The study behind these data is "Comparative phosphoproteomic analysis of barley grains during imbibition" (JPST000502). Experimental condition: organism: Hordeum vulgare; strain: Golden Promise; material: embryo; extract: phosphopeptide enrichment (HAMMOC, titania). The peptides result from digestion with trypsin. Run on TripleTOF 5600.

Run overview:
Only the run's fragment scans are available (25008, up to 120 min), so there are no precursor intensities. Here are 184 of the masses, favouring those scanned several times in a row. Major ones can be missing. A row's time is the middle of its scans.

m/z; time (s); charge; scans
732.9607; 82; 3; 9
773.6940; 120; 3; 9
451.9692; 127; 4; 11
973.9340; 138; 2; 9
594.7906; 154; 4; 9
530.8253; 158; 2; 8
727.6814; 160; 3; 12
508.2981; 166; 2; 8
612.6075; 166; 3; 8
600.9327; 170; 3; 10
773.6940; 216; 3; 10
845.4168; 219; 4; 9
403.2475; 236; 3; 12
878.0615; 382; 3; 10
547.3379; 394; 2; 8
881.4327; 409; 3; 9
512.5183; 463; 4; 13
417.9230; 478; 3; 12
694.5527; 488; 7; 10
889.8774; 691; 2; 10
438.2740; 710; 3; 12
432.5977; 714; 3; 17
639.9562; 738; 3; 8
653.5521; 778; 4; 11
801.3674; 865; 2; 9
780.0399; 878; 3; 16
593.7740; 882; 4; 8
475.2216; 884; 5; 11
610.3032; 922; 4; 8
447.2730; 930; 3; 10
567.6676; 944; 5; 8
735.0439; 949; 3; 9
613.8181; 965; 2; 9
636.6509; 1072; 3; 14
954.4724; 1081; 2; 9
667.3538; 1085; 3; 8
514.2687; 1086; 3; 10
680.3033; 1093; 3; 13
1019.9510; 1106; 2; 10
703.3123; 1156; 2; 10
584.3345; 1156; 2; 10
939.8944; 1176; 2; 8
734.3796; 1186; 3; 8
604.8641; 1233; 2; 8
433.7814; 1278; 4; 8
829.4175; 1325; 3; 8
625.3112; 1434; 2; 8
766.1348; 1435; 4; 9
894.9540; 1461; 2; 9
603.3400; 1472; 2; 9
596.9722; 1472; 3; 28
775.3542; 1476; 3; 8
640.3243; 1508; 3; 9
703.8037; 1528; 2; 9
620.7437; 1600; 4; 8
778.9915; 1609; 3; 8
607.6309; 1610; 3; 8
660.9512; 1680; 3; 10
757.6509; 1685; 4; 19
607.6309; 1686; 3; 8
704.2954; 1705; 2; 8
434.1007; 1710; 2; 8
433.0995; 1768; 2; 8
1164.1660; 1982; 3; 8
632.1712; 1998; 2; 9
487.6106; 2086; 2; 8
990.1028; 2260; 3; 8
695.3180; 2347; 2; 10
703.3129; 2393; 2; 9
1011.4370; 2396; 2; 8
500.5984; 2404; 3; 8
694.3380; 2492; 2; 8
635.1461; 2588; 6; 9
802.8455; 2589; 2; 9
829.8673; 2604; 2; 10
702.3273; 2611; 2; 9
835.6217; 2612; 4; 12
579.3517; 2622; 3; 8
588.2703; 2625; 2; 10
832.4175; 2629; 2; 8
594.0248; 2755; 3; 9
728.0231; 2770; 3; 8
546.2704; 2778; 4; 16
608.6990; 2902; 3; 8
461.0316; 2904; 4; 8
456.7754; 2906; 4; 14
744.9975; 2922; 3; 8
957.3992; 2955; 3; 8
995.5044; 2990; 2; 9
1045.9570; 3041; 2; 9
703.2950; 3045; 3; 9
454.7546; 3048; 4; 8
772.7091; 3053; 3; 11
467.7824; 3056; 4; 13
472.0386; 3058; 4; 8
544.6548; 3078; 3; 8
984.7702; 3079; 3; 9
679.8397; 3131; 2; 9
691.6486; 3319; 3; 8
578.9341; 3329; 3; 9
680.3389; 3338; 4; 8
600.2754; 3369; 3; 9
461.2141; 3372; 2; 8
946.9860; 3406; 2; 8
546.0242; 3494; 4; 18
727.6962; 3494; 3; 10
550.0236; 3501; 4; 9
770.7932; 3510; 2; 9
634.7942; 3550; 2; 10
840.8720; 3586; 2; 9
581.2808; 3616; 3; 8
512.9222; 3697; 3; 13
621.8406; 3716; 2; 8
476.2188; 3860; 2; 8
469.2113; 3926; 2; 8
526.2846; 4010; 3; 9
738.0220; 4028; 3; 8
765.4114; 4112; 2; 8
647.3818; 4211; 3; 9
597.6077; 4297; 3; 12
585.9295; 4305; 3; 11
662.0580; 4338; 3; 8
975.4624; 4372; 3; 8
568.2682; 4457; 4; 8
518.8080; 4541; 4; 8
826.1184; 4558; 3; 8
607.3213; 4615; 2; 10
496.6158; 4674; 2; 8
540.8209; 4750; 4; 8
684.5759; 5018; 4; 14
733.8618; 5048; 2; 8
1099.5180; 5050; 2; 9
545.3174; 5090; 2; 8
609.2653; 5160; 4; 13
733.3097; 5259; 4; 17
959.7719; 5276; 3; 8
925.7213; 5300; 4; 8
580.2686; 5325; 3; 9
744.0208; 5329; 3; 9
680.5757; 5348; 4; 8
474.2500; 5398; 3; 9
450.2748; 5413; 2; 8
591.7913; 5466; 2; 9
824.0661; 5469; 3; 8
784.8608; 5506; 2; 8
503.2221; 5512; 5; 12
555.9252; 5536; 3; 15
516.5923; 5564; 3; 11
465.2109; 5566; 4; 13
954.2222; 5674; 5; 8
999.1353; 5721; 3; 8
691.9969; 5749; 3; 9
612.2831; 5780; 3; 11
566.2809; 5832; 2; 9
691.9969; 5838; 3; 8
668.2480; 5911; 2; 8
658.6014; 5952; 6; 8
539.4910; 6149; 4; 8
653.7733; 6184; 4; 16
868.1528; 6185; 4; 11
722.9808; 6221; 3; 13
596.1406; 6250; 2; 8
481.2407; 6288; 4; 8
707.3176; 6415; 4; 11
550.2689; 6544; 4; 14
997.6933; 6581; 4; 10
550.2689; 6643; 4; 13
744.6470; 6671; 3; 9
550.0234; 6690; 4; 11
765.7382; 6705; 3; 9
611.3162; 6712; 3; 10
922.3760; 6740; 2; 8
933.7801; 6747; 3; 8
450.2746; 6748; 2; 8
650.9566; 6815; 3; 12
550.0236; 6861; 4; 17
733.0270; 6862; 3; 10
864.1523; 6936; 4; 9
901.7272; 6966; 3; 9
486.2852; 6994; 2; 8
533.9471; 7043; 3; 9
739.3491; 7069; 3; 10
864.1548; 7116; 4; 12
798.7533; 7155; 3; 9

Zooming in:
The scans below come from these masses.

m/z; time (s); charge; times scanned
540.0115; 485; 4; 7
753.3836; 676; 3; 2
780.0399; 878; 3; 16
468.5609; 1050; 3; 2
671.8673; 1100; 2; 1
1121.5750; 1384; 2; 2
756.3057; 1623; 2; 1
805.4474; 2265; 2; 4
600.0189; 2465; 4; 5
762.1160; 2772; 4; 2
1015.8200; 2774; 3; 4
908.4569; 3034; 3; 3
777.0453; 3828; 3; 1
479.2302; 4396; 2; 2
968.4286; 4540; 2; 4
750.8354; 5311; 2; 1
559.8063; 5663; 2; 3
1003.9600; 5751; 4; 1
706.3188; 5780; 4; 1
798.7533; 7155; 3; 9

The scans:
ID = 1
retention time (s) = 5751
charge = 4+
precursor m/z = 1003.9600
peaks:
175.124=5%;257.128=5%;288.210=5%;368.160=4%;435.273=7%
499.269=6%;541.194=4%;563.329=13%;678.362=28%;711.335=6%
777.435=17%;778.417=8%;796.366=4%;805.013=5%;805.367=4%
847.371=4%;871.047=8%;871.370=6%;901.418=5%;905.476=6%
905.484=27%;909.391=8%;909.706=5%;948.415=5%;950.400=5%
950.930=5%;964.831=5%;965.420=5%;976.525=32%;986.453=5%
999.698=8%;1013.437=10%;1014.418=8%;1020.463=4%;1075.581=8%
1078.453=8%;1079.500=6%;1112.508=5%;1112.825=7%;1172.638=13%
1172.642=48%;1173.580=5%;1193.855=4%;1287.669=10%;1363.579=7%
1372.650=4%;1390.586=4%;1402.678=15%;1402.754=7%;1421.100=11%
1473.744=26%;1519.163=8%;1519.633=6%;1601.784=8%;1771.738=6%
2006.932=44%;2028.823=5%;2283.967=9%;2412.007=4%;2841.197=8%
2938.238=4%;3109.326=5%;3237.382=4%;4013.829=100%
Proposed peptide: RVSSS[+79.9663]PDLADDHQPDAQQQQQQADDPVAQVDQFLR [likely] / RVSS[+79.9663]SPDLADDHQPDAQQQQQQADDPVAQVDQFLR [long shot] / RVS[+79.9663]SSPDLADDHQPDAQQQQQQADDPVAQVDQFLR [long shot]
Localization is not certain.
Assigned peaks, assuming the first:
y10	1172.642
y8	976.525
y5	678.362
y7	905.484
y13	1473.744
y6	777.435
y12	1402.678
y4	563.329
b25^2	1421.100
y11	1287.669
b20	2283.967
b18^2	1014.418
y9	1075.581
b23^3	871.047
b19^2	1078.453
b24^3	909.391
b25	2841.197
b27^2	1519.163
precursor-17^4	999.698
y14	1601.784
y3	435.273
b24^2	1363.579
b5-98	499.269
b16	1771.738
b7-98	711.335
b18-98^2	965.420
b17^2	950.400
int(QQ)	257.128
b17-98^2	901.418
b30^3	1112.508
b22^3	847.371
b21	2412.007
b26	2938.238

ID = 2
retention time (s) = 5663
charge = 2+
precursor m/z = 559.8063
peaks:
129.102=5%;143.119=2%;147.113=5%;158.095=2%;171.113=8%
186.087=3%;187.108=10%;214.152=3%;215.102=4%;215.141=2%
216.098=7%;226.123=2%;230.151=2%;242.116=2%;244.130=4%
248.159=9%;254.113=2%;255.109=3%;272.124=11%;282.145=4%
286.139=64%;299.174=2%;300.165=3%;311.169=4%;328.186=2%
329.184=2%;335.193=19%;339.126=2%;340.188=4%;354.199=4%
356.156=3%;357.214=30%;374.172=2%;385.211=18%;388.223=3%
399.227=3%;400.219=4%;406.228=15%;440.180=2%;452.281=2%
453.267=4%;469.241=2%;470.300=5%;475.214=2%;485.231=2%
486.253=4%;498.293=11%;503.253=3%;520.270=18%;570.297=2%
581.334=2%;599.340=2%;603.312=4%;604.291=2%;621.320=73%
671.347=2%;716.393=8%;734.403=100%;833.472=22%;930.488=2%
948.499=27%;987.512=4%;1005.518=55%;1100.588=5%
Proposed peptide: LGDVLTNASTK [near certain]
Assigned peaks:
y7	734.403
y6	621.320
b3	286.139
y10	1005.518
a4	357.214
y9	948.499
y8	833.472
y3	335.193
y5	520.270
b4	385.211
y4	406.228
int(GDV)	272.124
b5	498.293
int(DV-28)	187.108
y2	248.159
b2	171.113
y7-18	716.393
int(TN)	216.098
a5	470.300
y1-18	129.102
y1	147.113
int(DV)	215.102
y10-18	987.512
int(LTNA)	400.219
int(LTN-18)	311.169
y6-18	603.312
int(NA)	186.087
y4-18	388.223
y5-17	503.253
a2	143.119
y6-17	604.291
y9-18	930.488
int(LTN)	329.184
b6	599.340
y2-18	230.151
int(DVL)	328.186
b6-18	581.334

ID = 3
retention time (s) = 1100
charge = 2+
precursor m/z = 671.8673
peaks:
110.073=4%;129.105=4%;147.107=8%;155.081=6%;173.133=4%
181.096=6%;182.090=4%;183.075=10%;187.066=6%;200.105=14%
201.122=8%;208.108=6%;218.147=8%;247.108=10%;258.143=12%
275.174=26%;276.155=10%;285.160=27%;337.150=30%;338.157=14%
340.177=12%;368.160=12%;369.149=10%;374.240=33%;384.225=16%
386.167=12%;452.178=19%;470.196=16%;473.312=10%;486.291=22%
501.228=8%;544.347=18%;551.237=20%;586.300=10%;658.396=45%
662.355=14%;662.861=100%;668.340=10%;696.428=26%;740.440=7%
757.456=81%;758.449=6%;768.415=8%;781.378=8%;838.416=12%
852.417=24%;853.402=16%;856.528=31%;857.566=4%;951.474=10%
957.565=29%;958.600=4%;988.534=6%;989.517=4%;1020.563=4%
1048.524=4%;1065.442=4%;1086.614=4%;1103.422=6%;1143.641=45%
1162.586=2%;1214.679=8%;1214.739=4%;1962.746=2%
Proposed peptide: QAGETVVNAVVGAK [near certain]
Assigned peaks:
precursor-18^2	662.861
y8	757.456
y12	1143.641
y7	658.396
y4	374.240
y9	856.528
y10	957.565
y3	275.174
b9-18	852.417
y6	544.347
int(VVNA)	384.225
b5-17	470.196
b9-17	853.402
b2	200.105
b4-18	368.160
b4	386.167
y3-17	258.143
b2-17	183.075
b10-18	951.474
y5	473.312
y13	1214.679
y2-17	201.122
y2	218.147
b8-18	781.378
y8-17	740.440
b2-18	182.090
y11	1086.614

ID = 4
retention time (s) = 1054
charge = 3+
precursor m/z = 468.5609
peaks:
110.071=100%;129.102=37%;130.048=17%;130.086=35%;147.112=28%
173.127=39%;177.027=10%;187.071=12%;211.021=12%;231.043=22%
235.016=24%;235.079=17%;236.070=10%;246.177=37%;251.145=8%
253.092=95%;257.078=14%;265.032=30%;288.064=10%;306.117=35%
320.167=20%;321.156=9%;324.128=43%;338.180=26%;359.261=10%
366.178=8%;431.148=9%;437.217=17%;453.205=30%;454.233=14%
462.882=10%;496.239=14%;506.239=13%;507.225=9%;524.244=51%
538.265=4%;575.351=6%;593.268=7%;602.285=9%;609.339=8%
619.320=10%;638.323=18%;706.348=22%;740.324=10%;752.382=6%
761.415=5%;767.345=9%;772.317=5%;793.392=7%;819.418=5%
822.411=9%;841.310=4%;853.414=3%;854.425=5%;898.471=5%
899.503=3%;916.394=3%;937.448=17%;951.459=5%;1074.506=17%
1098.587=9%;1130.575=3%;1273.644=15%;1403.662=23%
Proposed peptide: SLHDALC[+305.0682]IVK [very likely]
Assigned peaks:
imm. H	110.071
b5	524.244
int(HDA)	324.128
a2	173.127
y1-18	129.102
y2	246.177
y1-17	130.086
b4	453.205
y1	147.112
b3	338.180
precursor	1403.662
b3-18	320.167
b5-18	506.239
b6-18	619.320
precursor-17^3	462.882
y3	359.261
y8^2	602.285
y4	767.345
int(LHD)	366.178
y8-18^2	593.268
y6	951.459

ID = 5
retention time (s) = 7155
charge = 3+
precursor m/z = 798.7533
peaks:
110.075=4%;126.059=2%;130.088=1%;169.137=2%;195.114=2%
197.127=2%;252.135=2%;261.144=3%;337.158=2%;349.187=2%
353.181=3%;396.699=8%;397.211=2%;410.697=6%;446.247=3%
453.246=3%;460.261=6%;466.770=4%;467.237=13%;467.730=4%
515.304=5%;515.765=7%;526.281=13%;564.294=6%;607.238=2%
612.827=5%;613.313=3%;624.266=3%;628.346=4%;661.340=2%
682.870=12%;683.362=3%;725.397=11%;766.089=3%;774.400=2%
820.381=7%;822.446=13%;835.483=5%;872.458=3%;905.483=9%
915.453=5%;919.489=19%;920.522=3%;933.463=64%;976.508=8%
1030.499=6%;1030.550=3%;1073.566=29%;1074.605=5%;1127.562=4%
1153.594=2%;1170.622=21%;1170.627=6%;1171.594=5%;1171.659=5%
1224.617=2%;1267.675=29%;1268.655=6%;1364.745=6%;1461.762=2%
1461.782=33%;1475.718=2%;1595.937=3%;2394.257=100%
Proposed peptide: RGRSS[+79.9663]PVLPPPPPGPPPPAAQNK [likely] / RGRS[+79.9663]SPVLPPPPPGPPPPAAQNK [long shot]
Localization is not certain.
Assigned peaks, assuming the first:
precursor	2394.257
b8	933.463
y15	1461.782
y13	1267.675
y11	1073.566
y9	919.489
y8	822.446
b8^2	467.237
b5-98	526.281
y14^2	682.870
y7	725.397
y10	976.508
b7	820.381
b9^2	515.765
b7^2	410.697
b10^2	564.294
y12	1170.627
y9^2	460.261
b9	1030.499
y14	1364.745
b11^2	612.827
b8-18	915.453
b8-98	835.483
b10-98^2	515.304
y6	628.346
b9-98^2	466.770
b10	1127.562
y19-98^2	920.522
b5	624.266
precursor-98^3	766.089
b12^2	661.340
b5-17	607.238
y3^2	195.114
y12-17	1153.594
int(PV)	197.127
int(PPG)	252.135
int(PPPG)	349.187
b11	1224.617
y1-17	130.088

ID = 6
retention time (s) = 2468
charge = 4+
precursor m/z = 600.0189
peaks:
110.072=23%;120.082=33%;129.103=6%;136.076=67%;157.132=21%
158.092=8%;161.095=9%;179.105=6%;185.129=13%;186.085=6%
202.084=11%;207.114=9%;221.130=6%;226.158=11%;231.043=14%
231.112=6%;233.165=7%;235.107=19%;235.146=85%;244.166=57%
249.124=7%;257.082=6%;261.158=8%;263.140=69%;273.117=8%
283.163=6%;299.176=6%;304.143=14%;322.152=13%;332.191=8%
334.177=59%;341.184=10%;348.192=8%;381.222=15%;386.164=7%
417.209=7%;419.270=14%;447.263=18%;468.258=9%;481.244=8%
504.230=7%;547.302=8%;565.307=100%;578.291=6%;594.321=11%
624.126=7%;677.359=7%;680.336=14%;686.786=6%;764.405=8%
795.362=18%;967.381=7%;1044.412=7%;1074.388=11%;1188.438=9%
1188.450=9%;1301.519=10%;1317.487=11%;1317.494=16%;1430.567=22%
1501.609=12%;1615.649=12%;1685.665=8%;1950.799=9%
Proposed peptide: VYAIFTSNAINC[+305.0682]DDPSHPK [very likely]
Assigned peaks:
y5	565.307
a2	235.146
b2	263.140
imm. Y	136.076
b3	334.177
y2	244.166
imm. F	120.082
imm. H	110.072
y10	1430.567
int(AI-28)	157.132
int(YA)	235.107
b4	447.263
y7	795.362
y3	381.222
y6	680.336
int(PSH-18)	304.143
int(PSH)	322.152
int(AI)	185.129
y11	1501.609
y12	1615.649
y9	1317.487
int(SN)	202.084
int(YA-28)	207.114
y4	468.258
y15	1950.799
int(IF)	261.158
b7-18	764.405
int(YAI)	348.192
y13-17	1685.665
y5-18	547.302
b6-18	677.359
int(FT)	249.124
int(IF-28)	233.165
y15-17^2	967.381
y1-18	129.103
int(FT-18)	231.112
int(FT-28)	221.130
y5^2	283.163

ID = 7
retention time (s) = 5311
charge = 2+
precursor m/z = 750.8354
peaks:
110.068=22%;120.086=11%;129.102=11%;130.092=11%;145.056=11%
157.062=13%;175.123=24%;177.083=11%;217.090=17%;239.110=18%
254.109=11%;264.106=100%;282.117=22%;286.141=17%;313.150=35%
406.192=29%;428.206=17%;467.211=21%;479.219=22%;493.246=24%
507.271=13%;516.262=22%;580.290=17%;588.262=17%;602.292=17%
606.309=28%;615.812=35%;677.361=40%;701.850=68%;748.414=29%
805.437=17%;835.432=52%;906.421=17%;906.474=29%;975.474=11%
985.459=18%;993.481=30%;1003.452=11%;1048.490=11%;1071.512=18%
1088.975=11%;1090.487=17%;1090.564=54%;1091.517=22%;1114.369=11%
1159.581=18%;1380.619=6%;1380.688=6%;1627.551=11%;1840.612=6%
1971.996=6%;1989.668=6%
Proposed peptide: TAAS[+79.9663]PSASAALSSSGR [near certain]
Assigned peaks:
precursor-98^2	701.850
y12	1090.564
y9	835.432
y7	677.361
y14-98^2	615.812
b4-98	313.150
y11	993.481
y10	906.474
y8	748.414
y6	606.309
y5	493.246
y1	175.123
y13-98	1159.581
y13-98^2	580.290
y11-18	975.474

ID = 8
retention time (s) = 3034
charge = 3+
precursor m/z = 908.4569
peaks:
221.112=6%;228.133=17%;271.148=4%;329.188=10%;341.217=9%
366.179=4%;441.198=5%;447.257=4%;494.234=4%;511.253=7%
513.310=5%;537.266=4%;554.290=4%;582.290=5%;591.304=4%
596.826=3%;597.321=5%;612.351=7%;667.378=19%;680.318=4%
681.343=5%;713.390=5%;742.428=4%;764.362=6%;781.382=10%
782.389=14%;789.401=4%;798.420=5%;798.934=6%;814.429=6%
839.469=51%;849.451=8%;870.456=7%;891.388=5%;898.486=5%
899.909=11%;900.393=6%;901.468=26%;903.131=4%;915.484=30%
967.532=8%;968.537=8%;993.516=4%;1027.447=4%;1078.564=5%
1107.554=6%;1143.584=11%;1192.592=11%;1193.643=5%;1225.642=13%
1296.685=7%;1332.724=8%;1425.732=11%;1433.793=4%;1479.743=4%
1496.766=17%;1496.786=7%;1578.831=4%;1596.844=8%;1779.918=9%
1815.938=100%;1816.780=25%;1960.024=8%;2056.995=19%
Proposed peptide: INIPTGAPQTNSVAS[+79.9663]PQQPTQALGPR [very likely]
Assigned peaks:
y8	839.469
b7	667.378
y19	2056.995
b2	228.133
y3	329.188
b3	341.217
y9 13C	968.537
y9	967.532
y13-98	1332.724
y5	513.310
y10-17	1078.564
y12^2	680.318
y7	742.428
y11^2	596.826

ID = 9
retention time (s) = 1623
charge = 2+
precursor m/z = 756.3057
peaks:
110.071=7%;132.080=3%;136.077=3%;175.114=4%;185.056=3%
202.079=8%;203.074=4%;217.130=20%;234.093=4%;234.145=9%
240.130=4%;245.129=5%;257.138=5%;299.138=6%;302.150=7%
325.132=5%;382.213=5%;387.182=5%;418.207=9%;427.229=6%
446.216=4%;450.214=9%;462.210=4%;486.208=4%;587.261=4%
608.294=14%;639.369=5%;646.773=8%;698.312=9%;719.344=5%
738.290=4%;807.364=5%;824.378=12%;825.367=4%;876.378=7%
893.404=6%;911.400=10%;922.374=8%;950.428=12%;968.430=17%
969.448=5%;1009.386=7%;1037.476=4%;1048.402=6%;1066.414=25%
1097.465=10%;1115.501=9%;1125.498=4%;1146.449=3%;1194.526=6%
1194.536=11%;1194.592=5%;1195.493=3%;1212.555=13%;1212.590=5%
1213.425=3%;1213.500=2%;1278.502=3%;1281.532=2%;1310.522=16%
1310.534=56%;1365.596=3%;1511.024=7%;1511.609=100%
Proposed peptide: SNPFGSS[+79.9663]FGTSESK [very likely]
Assigned peaks:
precursor	1511.609
y12	1310.534
y10	1066.414
y10-98	968.430
y6	608.294
y12-98	1212.555
y8-98	824.378
y9-98	911.400
y11-98	1115.501
y4	450.214
y2	234.145
b2	202.079
y12-18^2	646.773
y9	1009.386
int(PFG)	302.150
y10-18	1048.402
b3	299.138
b5-17	486.208
b2-17	185.056
y11	1213.500

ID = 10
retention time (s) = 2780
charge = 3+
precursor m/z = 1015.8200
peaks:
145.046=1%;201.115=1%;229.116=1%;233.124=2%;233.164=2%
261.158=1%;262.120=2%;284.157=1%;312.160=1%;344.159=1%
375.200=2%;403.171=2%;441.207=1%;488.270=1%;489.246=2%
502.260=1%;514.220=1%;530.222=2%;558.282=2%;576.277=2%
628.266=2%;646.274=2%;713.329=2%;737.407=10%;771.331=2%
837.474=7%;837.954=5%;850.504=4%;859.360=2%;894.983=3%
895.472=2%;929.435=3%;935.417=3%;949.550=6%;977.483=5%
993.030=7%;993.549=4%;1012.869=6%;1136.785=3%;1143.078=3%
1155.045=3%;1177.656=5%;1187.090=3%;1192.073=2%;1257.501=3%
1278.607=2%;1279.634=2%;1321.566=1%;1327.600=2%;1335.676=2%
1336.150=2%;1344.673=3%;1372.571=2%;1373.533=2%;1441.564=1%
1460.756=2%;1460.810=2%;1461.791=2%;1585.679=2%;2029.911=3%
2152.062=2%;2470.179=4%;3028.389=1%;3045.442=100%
Proposed peptide: IFNNSSGSSS[+79.9663]PVDGRPADEVVLPNTLHR [likely] / IFNNSSGS[+79.9663]SSPVDGRPADEVVLPNTLHR [long shot] / IFNNSSGSS[+79.9663]SPVDGRPADEVVLPNTLHR [long shot]
Localization is not certain.
Assigned peaks, assuming the first:
precursor	3045.442
y6	737.407
y18^2	993.030
y15^2	837.474
y8	949.550
y10	1177.656
y23	2470.179
y7	850.504
y16^2	894.983
y22-98^2	1143.078
b22^2	1155.045
b12	1257.501
b4	489.246
y22^2	1192.073
b15	1585.679
y19	2152.062
a2	233.164
b3	375.200
b5	576.277
b6-17	646.274
y25-17^2	1327.600
y25^2	1336.150
y13	1460.810
b2	261.158

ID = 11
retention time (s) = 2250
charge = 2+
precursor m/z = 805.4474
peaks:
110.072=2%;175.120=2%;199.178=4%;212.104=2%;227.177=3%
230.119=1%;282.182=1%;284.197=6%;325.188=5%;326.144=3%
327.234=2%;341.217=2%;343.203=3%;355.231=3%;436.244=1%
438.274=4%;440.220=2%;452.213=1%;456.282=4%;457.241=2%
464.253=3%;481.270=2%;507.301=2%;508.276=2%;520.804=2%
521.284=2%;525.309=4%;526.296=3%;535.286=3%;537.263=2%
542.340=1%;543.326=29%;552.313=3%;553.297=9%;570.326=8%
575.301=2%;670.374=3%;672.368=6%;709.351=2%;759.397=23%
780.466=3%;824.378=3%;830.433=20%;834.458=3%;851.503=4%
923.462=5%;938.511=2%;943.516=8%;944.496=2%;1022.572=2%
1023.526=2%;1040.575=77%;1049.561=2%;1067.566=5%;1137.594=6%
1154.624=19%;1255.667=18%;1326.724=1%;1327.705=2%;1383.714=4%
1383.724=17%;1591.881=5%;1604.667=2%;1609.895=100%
Proposed peptide: IIGATNPLASEPGTIR [near certain]
Assigned peaks:
precursor	1609.895
y10	1040.575
y5	543.326
y7	759.397
y8	830.433
y11	1154.624
y12	1255.667
y14	1383.724
b6-17	553.297
b6	570.326
y9	943.516
b3	284.197
y11-17	1137.594
y6	672.368
b11	1067.566
int(NPL)	325.188
a2	199.178
y5-18	525.309
b5	456.282
b9	851.503
b5-18	438.274
b2	227.177
b6-18	552.313
y5-17	526.296
b9-17	834.458
b4	355.231
b8	780.466
b11-18	1049.561
y1	175.120
int(NP)	212.104
y10-18	1022.572
int(PLA)	282.182
y13	1326.724

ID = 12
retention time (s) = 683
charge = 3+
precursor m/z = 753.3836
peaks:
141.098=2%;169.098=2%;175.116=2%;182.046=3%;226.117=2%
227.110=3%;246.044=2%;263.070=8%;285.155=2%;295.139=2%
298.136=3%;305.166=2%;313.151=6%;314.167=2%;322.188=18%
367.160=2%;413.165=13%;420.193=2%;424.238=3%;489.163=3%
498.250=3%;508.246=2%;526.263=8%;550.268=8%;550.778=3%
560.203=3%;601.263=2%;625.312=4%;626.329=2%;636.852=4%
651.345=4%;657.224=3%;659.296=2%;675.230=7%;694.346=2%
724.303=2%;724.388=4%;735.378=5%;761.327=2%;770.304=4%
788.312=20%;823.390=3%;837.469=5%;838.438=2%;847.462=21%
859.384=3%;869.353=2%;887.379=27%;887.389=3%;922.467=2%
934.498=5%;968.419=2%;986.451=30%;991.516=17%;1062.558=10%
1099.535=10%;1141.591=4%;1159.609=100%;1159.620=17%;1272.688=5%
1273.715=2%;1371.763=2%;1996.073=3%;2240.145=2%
Proposed peptide: DM[+15.9949]PEADIVVLPAGSPVTLDFR [near certain]
Assigned peaks:
y11	1159.609
b9	986.451
b8	887.379
y7	847.462
b7	788.312
y2	322.188
y9	991.516
int(PEAD)	413.165
b10	1099.535
y10	1062.558
b2	263.070
b6	675.230
int(PAGS)	313.151
y8	934.498
y12	1272.688
b7-18	770.304
y5	651.345
y12^2	636.852
y11-18	1141.591
a8	859.384
b5	560.203
y19	1996.073
b4	489.163
b6-18	657.224
y7^2	424.238
y13	1371.763
int(PAG)	226.117
y3-17	420.193
y1	175.116
int(PA)	169.098

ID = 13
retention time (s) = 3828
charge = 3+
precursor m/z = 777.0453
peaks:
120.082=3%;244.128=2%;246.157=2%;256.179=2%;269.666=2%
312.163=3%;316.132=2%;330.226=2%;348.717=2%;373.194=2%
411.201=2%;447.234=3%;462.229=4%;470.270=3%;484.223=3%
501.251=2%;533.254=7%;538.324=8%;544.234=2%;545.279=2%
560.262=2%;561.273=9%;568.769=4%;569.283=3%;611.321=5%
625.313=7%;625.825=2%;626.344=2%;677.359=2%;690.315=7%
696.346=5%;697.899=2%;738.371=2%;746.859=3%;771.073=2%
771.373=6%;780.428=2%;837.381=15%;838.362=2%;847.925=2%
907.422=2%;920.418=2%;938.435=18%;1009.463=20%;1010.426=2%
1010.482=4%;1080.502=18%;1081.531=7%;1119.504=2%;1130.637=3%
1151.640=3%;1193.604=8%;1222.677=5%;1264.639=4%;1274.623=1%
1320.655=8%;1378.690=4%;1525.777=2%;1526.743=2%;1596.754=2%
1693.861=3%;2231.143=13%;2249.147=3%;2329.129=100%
Proposed peptide: VRGRS[+79.9663]PAFNALAATFENSNAR [near certain]
Assigned peaks:
precursor	2329.129
y9	1009.463
y10	1080.502
y8	938.435
y7	837.381
y5	561.273
b5-98	538.324
y11	1193.604
b12	1320.655
y6	690.315
b11^2	625.313
b9^2	533.254
precursor-17^3	771.373
b12-98	1222.677
b13^2	696.346
y12	1264.639
y13	1378.690
b10^2	568.769
b11-98	1151.640
y4	447.234
imm. F	120.082
y16	1693.861
b14-98^2	697.899
b2	256.179
b10-17^2	560.262
y8-18	920.418
int(AAT)	244.128
y2	246.157
b5-98^2	269.666
b10-17	1119.504
y15	1596.754
b14-17^2	738.371

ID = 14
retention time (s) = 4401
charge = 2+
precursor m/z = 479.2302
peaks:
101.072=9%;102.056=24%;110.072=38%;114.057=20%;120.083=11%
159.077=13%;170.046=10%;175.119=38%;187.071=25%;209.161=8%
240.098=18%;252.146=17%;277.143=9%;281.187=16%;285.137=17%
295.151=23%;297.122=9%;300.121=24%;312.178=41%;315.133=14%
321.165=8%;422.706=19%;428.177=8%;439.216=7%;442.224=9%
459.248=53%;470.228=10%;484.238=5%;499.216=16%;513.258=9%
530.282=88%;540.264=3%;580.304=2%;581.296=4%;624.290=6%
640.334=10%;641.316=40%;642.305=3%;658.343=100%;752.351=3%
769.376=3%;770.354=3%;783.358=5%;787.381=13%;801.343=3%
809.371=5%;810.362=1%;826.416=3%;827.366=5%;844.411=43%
Proposed peptide: [+42.0106]-AGEQAFHR [near certain]
Assigned peaks:
y5	658.343
y4	530.282
y3	459.248
y7	844.411
y2	312.178
y5-17	641.316
imm. H	110.072
y1	175.119
int(GE)	187.071
b3	300.121
imm. E	102.056
y2-17	295.151
b1	114.057
y7^2	422.706
int(FH)	285.137
b5	499.216
int(GEQ)	315.133
int(GE-28)	159.077
y6	787.381
imm. F	120.083
precursor-18^2	470.228
imm. Q	101.072
int(GEQ-18)	297.122
y4-17	513.258
y3-17	442.224
y5-17^2	321.165
b4	428.177
y7-17	827.366
y6-18	769.376
y6-17	770.354

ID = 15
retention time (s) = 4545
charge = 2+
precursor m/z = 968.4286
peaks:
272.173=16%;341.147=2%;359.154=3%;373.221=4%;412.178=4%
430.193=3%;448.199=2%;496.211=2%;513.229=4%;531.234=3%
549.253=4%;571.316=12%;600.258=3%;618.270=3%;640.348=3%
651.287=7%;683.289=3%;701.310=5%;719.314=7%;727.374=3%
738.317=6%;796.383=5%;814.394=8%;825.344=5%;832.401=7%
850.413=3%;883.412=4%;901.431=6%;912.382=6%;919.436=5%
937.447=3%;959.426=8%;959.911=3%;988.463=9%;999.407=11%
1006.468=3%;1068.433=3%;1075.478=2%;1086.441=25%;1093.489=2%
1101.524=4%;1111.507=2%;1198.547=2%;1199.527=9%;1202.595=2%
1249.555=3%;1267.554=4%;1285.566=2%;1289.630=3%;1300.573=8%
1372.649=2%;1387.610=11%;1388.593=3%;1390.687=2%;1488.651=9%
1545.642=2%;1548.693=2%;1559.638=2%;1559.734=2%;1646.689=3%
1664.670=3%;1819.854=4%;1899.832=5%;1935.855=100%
Proposed peptide: SSTTATSTLSSSSS[+79.9663]PTTPR [likely] / SSTTATSTLSSSSSPTT[+79.9663]PR [long shot] / SSTTATSTLSSSSSPT[+79.9663]TPR [long shot]
Localization is not certain.
Assigned peaks, assuming the first:
precursor	1935.855
y10	1086.441
y2	272.173
y5	571.316
y13	1387.610
y9	999.407
y10-98	988.463
y14	1488.651
y11	1199.527
y12	1300.573
y8-98	814.394
precursor-18^2	959.426
b8-18	719.314
b9-18	832.401
y8	912.382
y6	738.317
y9-98	901.431
precursor-98^2	919.436
y7	825.344
y3	373.221
b14-98	1267.554
b6	549.253
precursor-17^2	959.911
b9	850.413
b10	937.447
b6-18	531.234
b5-18	430.193
b7-18	618.270
b17	1664.670
y10-18	1068.433
y11^2	600.258
b17-18	1646.689
y7-98	727.374
y6-98	640.348
b4-18	359.154
y13-98	1289.630
b11-18	1006.468
y14-98	1390.687
y12-98	1202.595
b5	448.199
b12-18	1093.489
b13	1198.547
b12	1111.507
b16-18	1545.642

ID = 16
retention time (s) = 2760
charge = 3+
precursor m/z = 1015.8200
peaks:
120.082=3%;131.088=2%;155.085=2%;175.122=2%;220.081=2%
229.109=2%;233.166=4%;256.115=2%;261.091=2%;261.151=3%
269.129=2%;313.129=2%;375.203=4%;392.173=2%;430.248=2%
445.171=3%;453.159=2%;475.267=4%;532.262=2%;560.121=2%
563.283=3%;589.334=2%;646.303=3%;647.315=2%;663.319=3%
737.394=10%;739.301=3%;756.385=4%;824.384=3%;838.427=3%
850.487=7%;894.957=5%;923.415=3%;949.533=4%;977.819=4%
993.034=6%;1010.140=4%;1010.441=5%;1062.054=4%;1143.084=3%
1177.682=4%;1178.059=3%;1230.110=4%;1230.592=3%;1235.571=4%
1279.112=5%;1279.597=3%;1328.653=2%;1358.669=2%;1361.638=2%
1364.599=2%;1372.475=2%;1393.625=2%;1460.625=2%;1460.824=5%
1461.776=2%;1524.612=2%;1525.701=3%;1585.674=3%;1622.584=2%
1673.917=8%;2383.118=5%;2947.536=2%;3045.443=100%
Proposed peptide: IFNNSSGSSS[+79.9663]PVDGRPADEVVLPNTLHR [toss-up] / IFNNSSGS[+79.9663]SSPVDGRPADEVVLPNTLHR [long shot] / IFNNSSGSS[+79.9663]SPVDGRPADEVVLPNTLHR [long shot]
Localization is not certain.
Assigned peaks, assuming the first:
precursor	3045.443
y6	737.394
y15	1673.917
y7	850.487
y18^2	993.034
y24^2	1279.112
y16^2	894.957
y22	2383.118
precursor-17^3	1010.140
a2	233.166
b3	375.203
y10	1177.682
y24-98^2	1230.110
y23^2	1235.571
imm. F	120.082
b6	663.319
y22-98^2	1143.084
b15	1585.674
y1	175.122
y10^2	589.334

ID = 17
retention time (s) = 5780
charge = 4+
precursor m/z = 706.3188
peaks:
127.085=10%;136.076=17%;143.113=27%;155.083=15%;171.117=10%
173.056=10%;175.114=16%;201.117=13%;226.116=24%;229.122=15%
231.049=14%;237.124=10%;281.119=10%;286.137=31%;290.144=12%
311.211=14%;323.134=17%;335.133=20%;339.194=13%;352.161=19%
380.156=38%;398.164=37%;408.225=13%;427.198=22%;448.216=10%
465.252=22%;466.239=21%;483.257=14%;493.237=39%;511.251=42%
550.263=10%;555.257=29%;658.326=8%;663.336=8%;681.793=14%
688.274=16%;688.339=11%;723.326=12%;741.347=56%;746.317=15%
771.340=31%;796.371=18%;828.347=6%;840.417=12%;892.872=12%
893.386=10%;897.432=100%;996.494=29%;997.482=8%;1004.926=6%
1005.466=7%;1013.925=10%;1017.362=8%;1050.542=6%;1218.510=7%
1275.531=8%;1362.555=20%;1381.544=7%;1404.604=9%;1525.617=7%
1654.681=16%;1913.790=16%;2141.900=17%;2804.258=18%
Proposed peptide: GDGPAIGIDLGTTYSC[+305.0682]VGVWQHDR [very likely]
Assigned peaks:
y7	897.432
y5	741.347
b6	511.251
b6-18	493.237
b5-18	380.156
b5	398.164
y18^3	771.340
y4	555.257
y8	996.494
int(GPA)	226.116
y3	427.198
b9	796.371
y16	2141.900
imm. Y	136.076
y14	1913.790
y11	1654.681
y10^2	746.317
int(GP)	155.083
a6	483.257
y2	290.144
y6	840.417
y5-18	723.326
int(GP-28)	127.085
b2	173.056
b7-18	550.263
y15^2	1013.925
y9	1404.604
b8-18	663.336
y15-18^2	1004.926

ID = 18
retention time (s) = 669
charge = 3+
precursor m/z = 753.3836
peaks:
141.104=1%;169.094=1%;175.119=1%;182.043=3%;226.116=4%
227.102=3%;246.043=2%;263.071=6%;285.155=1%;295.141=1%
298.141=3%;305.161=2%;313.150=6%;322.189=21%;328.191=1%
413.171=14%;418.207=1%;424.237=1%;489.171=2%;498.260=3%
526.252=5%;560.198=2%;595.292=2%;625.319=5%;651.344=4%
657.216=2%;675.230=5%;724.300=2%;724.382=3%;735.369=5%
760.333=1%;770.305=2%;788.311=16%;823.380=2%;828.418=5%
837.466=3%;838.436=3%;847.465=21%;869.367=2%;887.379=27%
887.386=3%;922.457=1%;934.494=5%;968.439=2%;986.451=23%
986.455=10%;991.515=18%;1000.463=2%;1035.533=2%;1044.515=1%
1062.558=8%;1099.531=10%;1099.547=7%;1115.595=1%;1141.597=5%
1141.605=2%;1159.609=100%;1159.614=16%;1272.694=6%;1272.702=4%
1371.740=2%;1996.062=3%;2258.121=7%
The same precursor as scan 12 and at about the same time. Shared peaks include that scan's y7^2, y8, y9, y10, y11, y12, y13 and y19.
Proposed peptide: DM[+15.9949]PEADIVVLPAGSPVTLDFR [near certain]
Assigned peaks:
y11	1159.609
b8	887.379
b9	986.451
y7	847.465
y2	322.189
y9	991.515
b7	788.311
b10	1099.531
y10	1062.558
precursor	2258.121
y12	1272.694
b2	263.071
int(PAGS)	313.150
int(PEADI)	526.252
y11-18	1141.597
y8	934.494
b6	675.230
int(PEADIV)	625.319
int(PAG)	226.116
y5	651.344
int(PEA)	298.141
int(PE)	227.102
y19	1996.062
b6-18	657.216
b4	489.171
b8-64	823.380
b9-18	968.439
b8-18	869.367
b10-64	1035.533
b7-18	770.305
b5	560.198
y13	1371.740
y2-17	305.161
y7^2	424.237
y1	175.119

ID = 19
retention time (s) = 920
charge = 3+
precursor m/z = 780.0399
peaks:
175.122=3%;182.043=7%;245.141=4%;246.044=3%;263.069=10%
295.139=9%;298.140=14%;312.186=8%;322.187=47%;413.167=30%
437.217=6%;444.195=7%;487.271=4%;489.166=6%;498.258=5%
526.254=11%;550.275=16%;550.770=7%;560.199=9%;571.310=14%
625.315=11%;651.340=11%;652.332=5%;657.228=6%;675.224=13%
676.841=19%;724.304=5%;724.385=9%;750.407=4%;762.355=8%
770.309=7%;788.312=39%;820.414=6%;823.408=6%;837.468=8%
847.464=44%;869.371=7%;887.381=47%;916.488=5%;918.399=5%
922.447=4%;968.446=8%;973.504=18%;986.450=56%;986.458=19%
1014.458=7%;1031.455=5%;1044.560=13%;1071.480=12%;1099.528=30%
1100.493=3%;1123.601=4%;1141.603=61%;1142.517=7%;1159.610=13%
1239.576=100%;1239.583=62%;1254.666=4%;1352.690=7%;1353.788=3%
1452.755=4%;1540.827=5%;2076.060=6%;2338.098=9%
Against scan 12, this peptide measures about 79.97 Da heavier. Shared peaks include scan 12's b7, b8, b9, b10, y1, y2, y5 and y7. Shifted by that mass, divided by the ion's charge: that scan's y8 to 1014.458, y9 to 1071.480, y10 to 1142.517, y11 to 1239.576, y12^2 to 676.841.
Proposed peptide: DM[+15.9949]PEADIVVLPAGS[+79.9663]PVTLDFR [near certain]
Assigned peaks:
y11	1239.576
y11-98	1141.603
b9	986.450
y2	322.187
b8	887.381
y7	847.464
b7	788.312
int(PEAD)	413.167
b10	1099.528
y12^2	676.841
y9-98	973.504
int(PEA)	298.140
y11-98^2	571.310
b6	675.224
y10-98	1044.560
y9	1071.480
int(PEADIV)	625.315
y5	651.340
b2	263.069
precursor	2338.098
b5	560.199
b9-18	968.446
b7-18	770.309
y10	1142.517
b8-18	869.371
y8	1014.458
y19	2076.060
y3	437.217
b4	489.166
b6-18	657.228
y8-98	916.488
b9-64	922.447
y12-98	1254.666
y6	750.407
y1	175.122

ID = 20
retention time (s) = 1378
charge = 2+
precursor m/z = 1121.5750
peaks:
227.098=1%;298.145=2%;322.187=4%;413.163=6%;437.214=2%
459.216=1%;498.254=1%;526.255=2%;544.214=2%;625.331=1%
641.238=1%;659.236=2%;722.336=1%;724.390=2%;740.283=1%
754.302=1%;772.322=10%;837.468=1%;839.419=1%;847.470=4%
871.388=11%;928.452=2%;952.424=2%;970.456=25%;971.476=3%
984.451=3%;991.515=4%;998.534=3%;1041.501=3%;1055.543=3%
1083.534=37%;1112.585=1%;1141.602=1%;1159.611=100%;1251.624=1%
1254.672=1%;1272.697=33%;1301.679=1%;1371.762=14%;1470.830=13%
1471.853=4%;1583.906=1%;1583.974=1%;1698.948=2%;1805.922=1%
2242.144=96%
Against scan 12, the neutral mass is about 15.99 Da lighter. Shared peaks include scan 12's y2, y7, y9, y11, y12 and y13. Shifted by that mass: scan 12's b5 to 544.214, b6 to 659.236, b7 to 772.322, b8 to 871.388, b9 to 970.456.
Proposed peptide: DMPEADIVVLPAGSPVTLDFR [near certain]
Assigned peaks:
y11	1159.611
precursor	2242.144
b10	1083.534
y12	1272.697
b9	970.456
y13	1371.762
y14	1470.830
b8	871.388
b7	772.322
int(PEAD)	413.163
y7	847.470
y2	322.187
y9	991.515
y19^2	998.534
y20-17^2	1055.543
b6	659.236
b5	544.214
y3	437.214
y16	1698.948
b12	1251.624
b7-18	754.302
y11-18	1141.602
precursor-18^2	1112.585
y15	1583.906
y12-18	1254.672
b18	1805.922

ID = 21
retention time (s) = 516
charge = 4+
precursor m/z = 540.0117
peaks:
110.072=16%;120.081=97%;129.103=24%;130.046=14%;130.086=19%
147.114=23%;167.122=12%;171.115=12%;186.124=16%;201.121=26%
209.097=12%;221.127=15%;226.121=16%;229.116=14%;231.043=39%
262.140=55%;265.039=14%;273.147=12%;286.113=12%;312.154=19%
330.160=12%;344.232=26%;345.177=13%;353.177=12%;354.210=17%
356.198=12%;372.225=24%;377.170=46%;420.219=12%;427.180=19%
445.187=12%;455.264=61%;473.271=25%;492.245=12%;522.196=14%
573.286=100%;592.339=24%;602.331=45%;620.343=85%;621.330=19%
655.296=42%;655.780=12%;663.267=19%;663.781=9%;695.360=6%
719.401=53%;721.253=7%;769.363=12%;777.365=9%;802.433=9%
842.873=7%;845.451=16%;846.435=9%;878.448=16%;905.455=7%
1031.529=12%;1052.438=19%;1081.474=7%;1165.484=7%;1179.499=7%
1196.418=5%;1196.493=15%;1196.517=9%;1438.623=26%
Proposed peptide: KGSVTFVIDC[+305.0682]TKPVDDK [very likely]
Assigned peaks:
y5	573.286
imm. F	120.081
b6	620.343
b5-18	455.264
y2	262.140
b7	719.401
y3	377.170
b6-18	602.331
a4	344.232
y10	1438.623
b5	473.271
y1-18	129.103
b4	372.225
y1	147.114
y1-17	130.086
int(PVD)	312.154
y9^2	663.267
b4-18	354.210
b2	186.124
int(GSVT)	345.177
y7	802.433
y12^2	842.873

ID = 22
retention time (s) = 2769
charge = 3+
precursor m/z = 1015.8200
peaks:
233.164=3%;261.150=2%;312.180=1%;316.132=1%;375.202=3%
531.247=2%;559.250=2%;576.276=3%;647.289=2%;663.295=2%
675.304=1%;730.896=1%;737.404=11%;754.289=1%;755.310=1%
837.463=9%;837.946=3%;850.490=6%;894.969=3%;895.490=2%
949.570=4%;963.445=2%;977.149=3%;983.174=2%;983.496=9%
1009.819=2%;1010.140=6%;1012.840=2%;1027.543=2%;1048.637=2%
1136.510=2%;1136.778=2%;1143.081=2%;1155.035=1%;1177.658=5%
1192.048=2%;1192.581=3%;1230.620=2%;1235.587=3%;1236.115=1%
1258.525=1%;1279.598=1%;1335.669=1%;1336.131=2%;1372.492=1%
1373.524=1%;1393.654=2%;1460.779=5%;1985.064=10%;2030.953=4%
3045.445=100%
Proposed peptide: IFNNSSGSSS[+79.9663]PVDGRPADEVVLPNTLHR [very likely]
Assigned peaks:
precursor	3045.445
y6	737.404
y18	1985.064
y15^2	837.463
precursor-17^3	1010.140
y7	850.490
y10	1177.658
y13	1460.779
y8	949.570
y16^2	894.969
b5	576.276
b3	375.202
y23^2	1235.587
a2	233.164
precursor-18^3	1009.819
b5-17	559.250
precursor-98^3	983.174
y9	1048.637
y22-98^2	1143.081
y19-98^2	1027.543
y25^2	1336.131
b22^2	1155.035
y13^2	730.896
y2	312.180

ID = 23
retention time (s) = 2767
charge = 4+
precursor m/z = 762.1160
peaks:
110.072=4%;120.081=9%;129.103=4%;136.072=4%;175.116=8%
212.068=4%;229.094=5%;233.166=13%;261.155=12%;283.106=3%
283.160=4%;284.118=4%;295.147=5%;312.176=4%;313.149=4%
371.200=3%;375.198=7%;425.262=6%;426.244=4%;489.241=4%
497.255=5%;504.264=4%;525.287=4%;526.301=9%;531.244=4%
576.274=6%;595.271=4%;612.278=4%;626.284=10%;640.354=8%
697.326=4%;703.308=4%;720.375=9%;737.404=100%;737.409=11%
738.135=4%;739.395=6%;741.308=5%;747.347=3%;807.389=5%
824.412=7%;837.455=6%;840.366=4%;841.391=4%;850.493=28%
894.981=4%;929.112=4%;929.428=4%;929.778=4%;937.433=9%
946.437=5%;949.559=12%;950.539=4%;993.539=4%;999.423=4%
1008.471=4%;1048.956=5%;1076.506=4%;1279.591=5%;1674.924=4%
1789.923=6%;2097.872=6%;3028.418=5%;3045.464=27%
Same neutral mass as scan 22, in a different charge state and at about the same time. Recurring here: that scan's b3, b5, y2, y6, y7, y8, y15^2 and y16^2.
Proposed peptide: IFNNSSGSSS[+79.9663]PVDGRPADEVVLPNTLHR [toss-up] / IFNNSSGSS[+79.9663]SPVDGRPADEVVLPNTLHR [long shot] / IFNNSS[+79.9663]GSSSPVDGRPADEVVLPNTLHR [long shot] / IFNNSSGS[+79.9663]SSPVDGRPADEVVLPNTLHR [long shot]
Localization is not certain.
Assigned peaks, assuming the first:
y6	737.404
y7	850.493
a2	233.166
y8	949.559
b2	261.155
y4	526.301
y6-17	720.375
imm. F	120.081
y5	640.354
y1	175.116
b3	375.198
b5	576.274
y3	425.262
y15^2	837.455
int(NN)	229.094
y2-17	295.147
b20^2	1048.956
b4	489.241
b7-17	703.308
imm. H	110.072
y16^2	894.981
b19^2	999.423
y26^3	929.112
y2	312.176
int(PNT)	313.149

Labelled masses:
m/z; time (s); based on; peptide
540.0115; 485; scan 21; KGSVTFVIDC[+305.0682]TKPVDDK
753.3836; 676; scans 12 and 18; DM[+15.9949]PEADIVVLPAGSPVTLDFR
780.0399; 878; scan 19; DM[+15.9949]PEADIVVLPAGS[+79.9663]PVTLDFR
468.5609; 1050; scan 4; SLHDALC[+305.0682]IVK
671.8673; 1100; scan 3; QAGETVVNAVVGAK
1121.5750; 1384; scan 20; DMPEADIVVLPAGSPVTLDFR
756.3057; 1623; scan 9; SNPFGSS[+79.9663]FGTSESK
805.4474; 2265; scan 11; IIGATNPLASEPGTIR
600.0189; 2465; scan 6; VYAIFTSNAINC[+305.0682]DDPSHPK
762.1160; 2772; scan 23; IFNNSSGSSS[+79.9663]PVDGRPADEVVLPNTLHR (site uncertain)
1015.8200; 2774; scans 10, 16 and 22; IFNNSSGSSS[+79.9663]PVDGRPADEVVLPNTLHR
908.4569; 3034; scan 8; INIPTGAPQTNSVAS[+79.9663]PQQPTQALGPR
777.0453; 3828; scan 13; VRGRS[+79.9663]PAFNALAATFENSNAR
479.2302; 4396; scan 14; [+42.0106]-AGEQAFHR
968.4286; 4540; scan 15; SSTTATSTLSSSSS[+79.9663]PTTPR (site uncertain)
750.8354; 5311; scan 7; TAAS[+79.9663]PSASAALSSSGR
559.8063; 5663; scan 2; LGDVLTNASTK
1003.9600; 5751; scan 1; RVSSS[+79.9663]PDLADDHQPDAQQQQQQADDPVAQVDQFLR (site uncertain)
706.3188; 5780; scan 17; GDGPAIGIDLGTTYSC[+305.0682]VGVWQHDR
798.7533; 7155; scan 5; RGRSS[+79.9663]PVLPPPPPGPPPPAAQNK (site uncertain)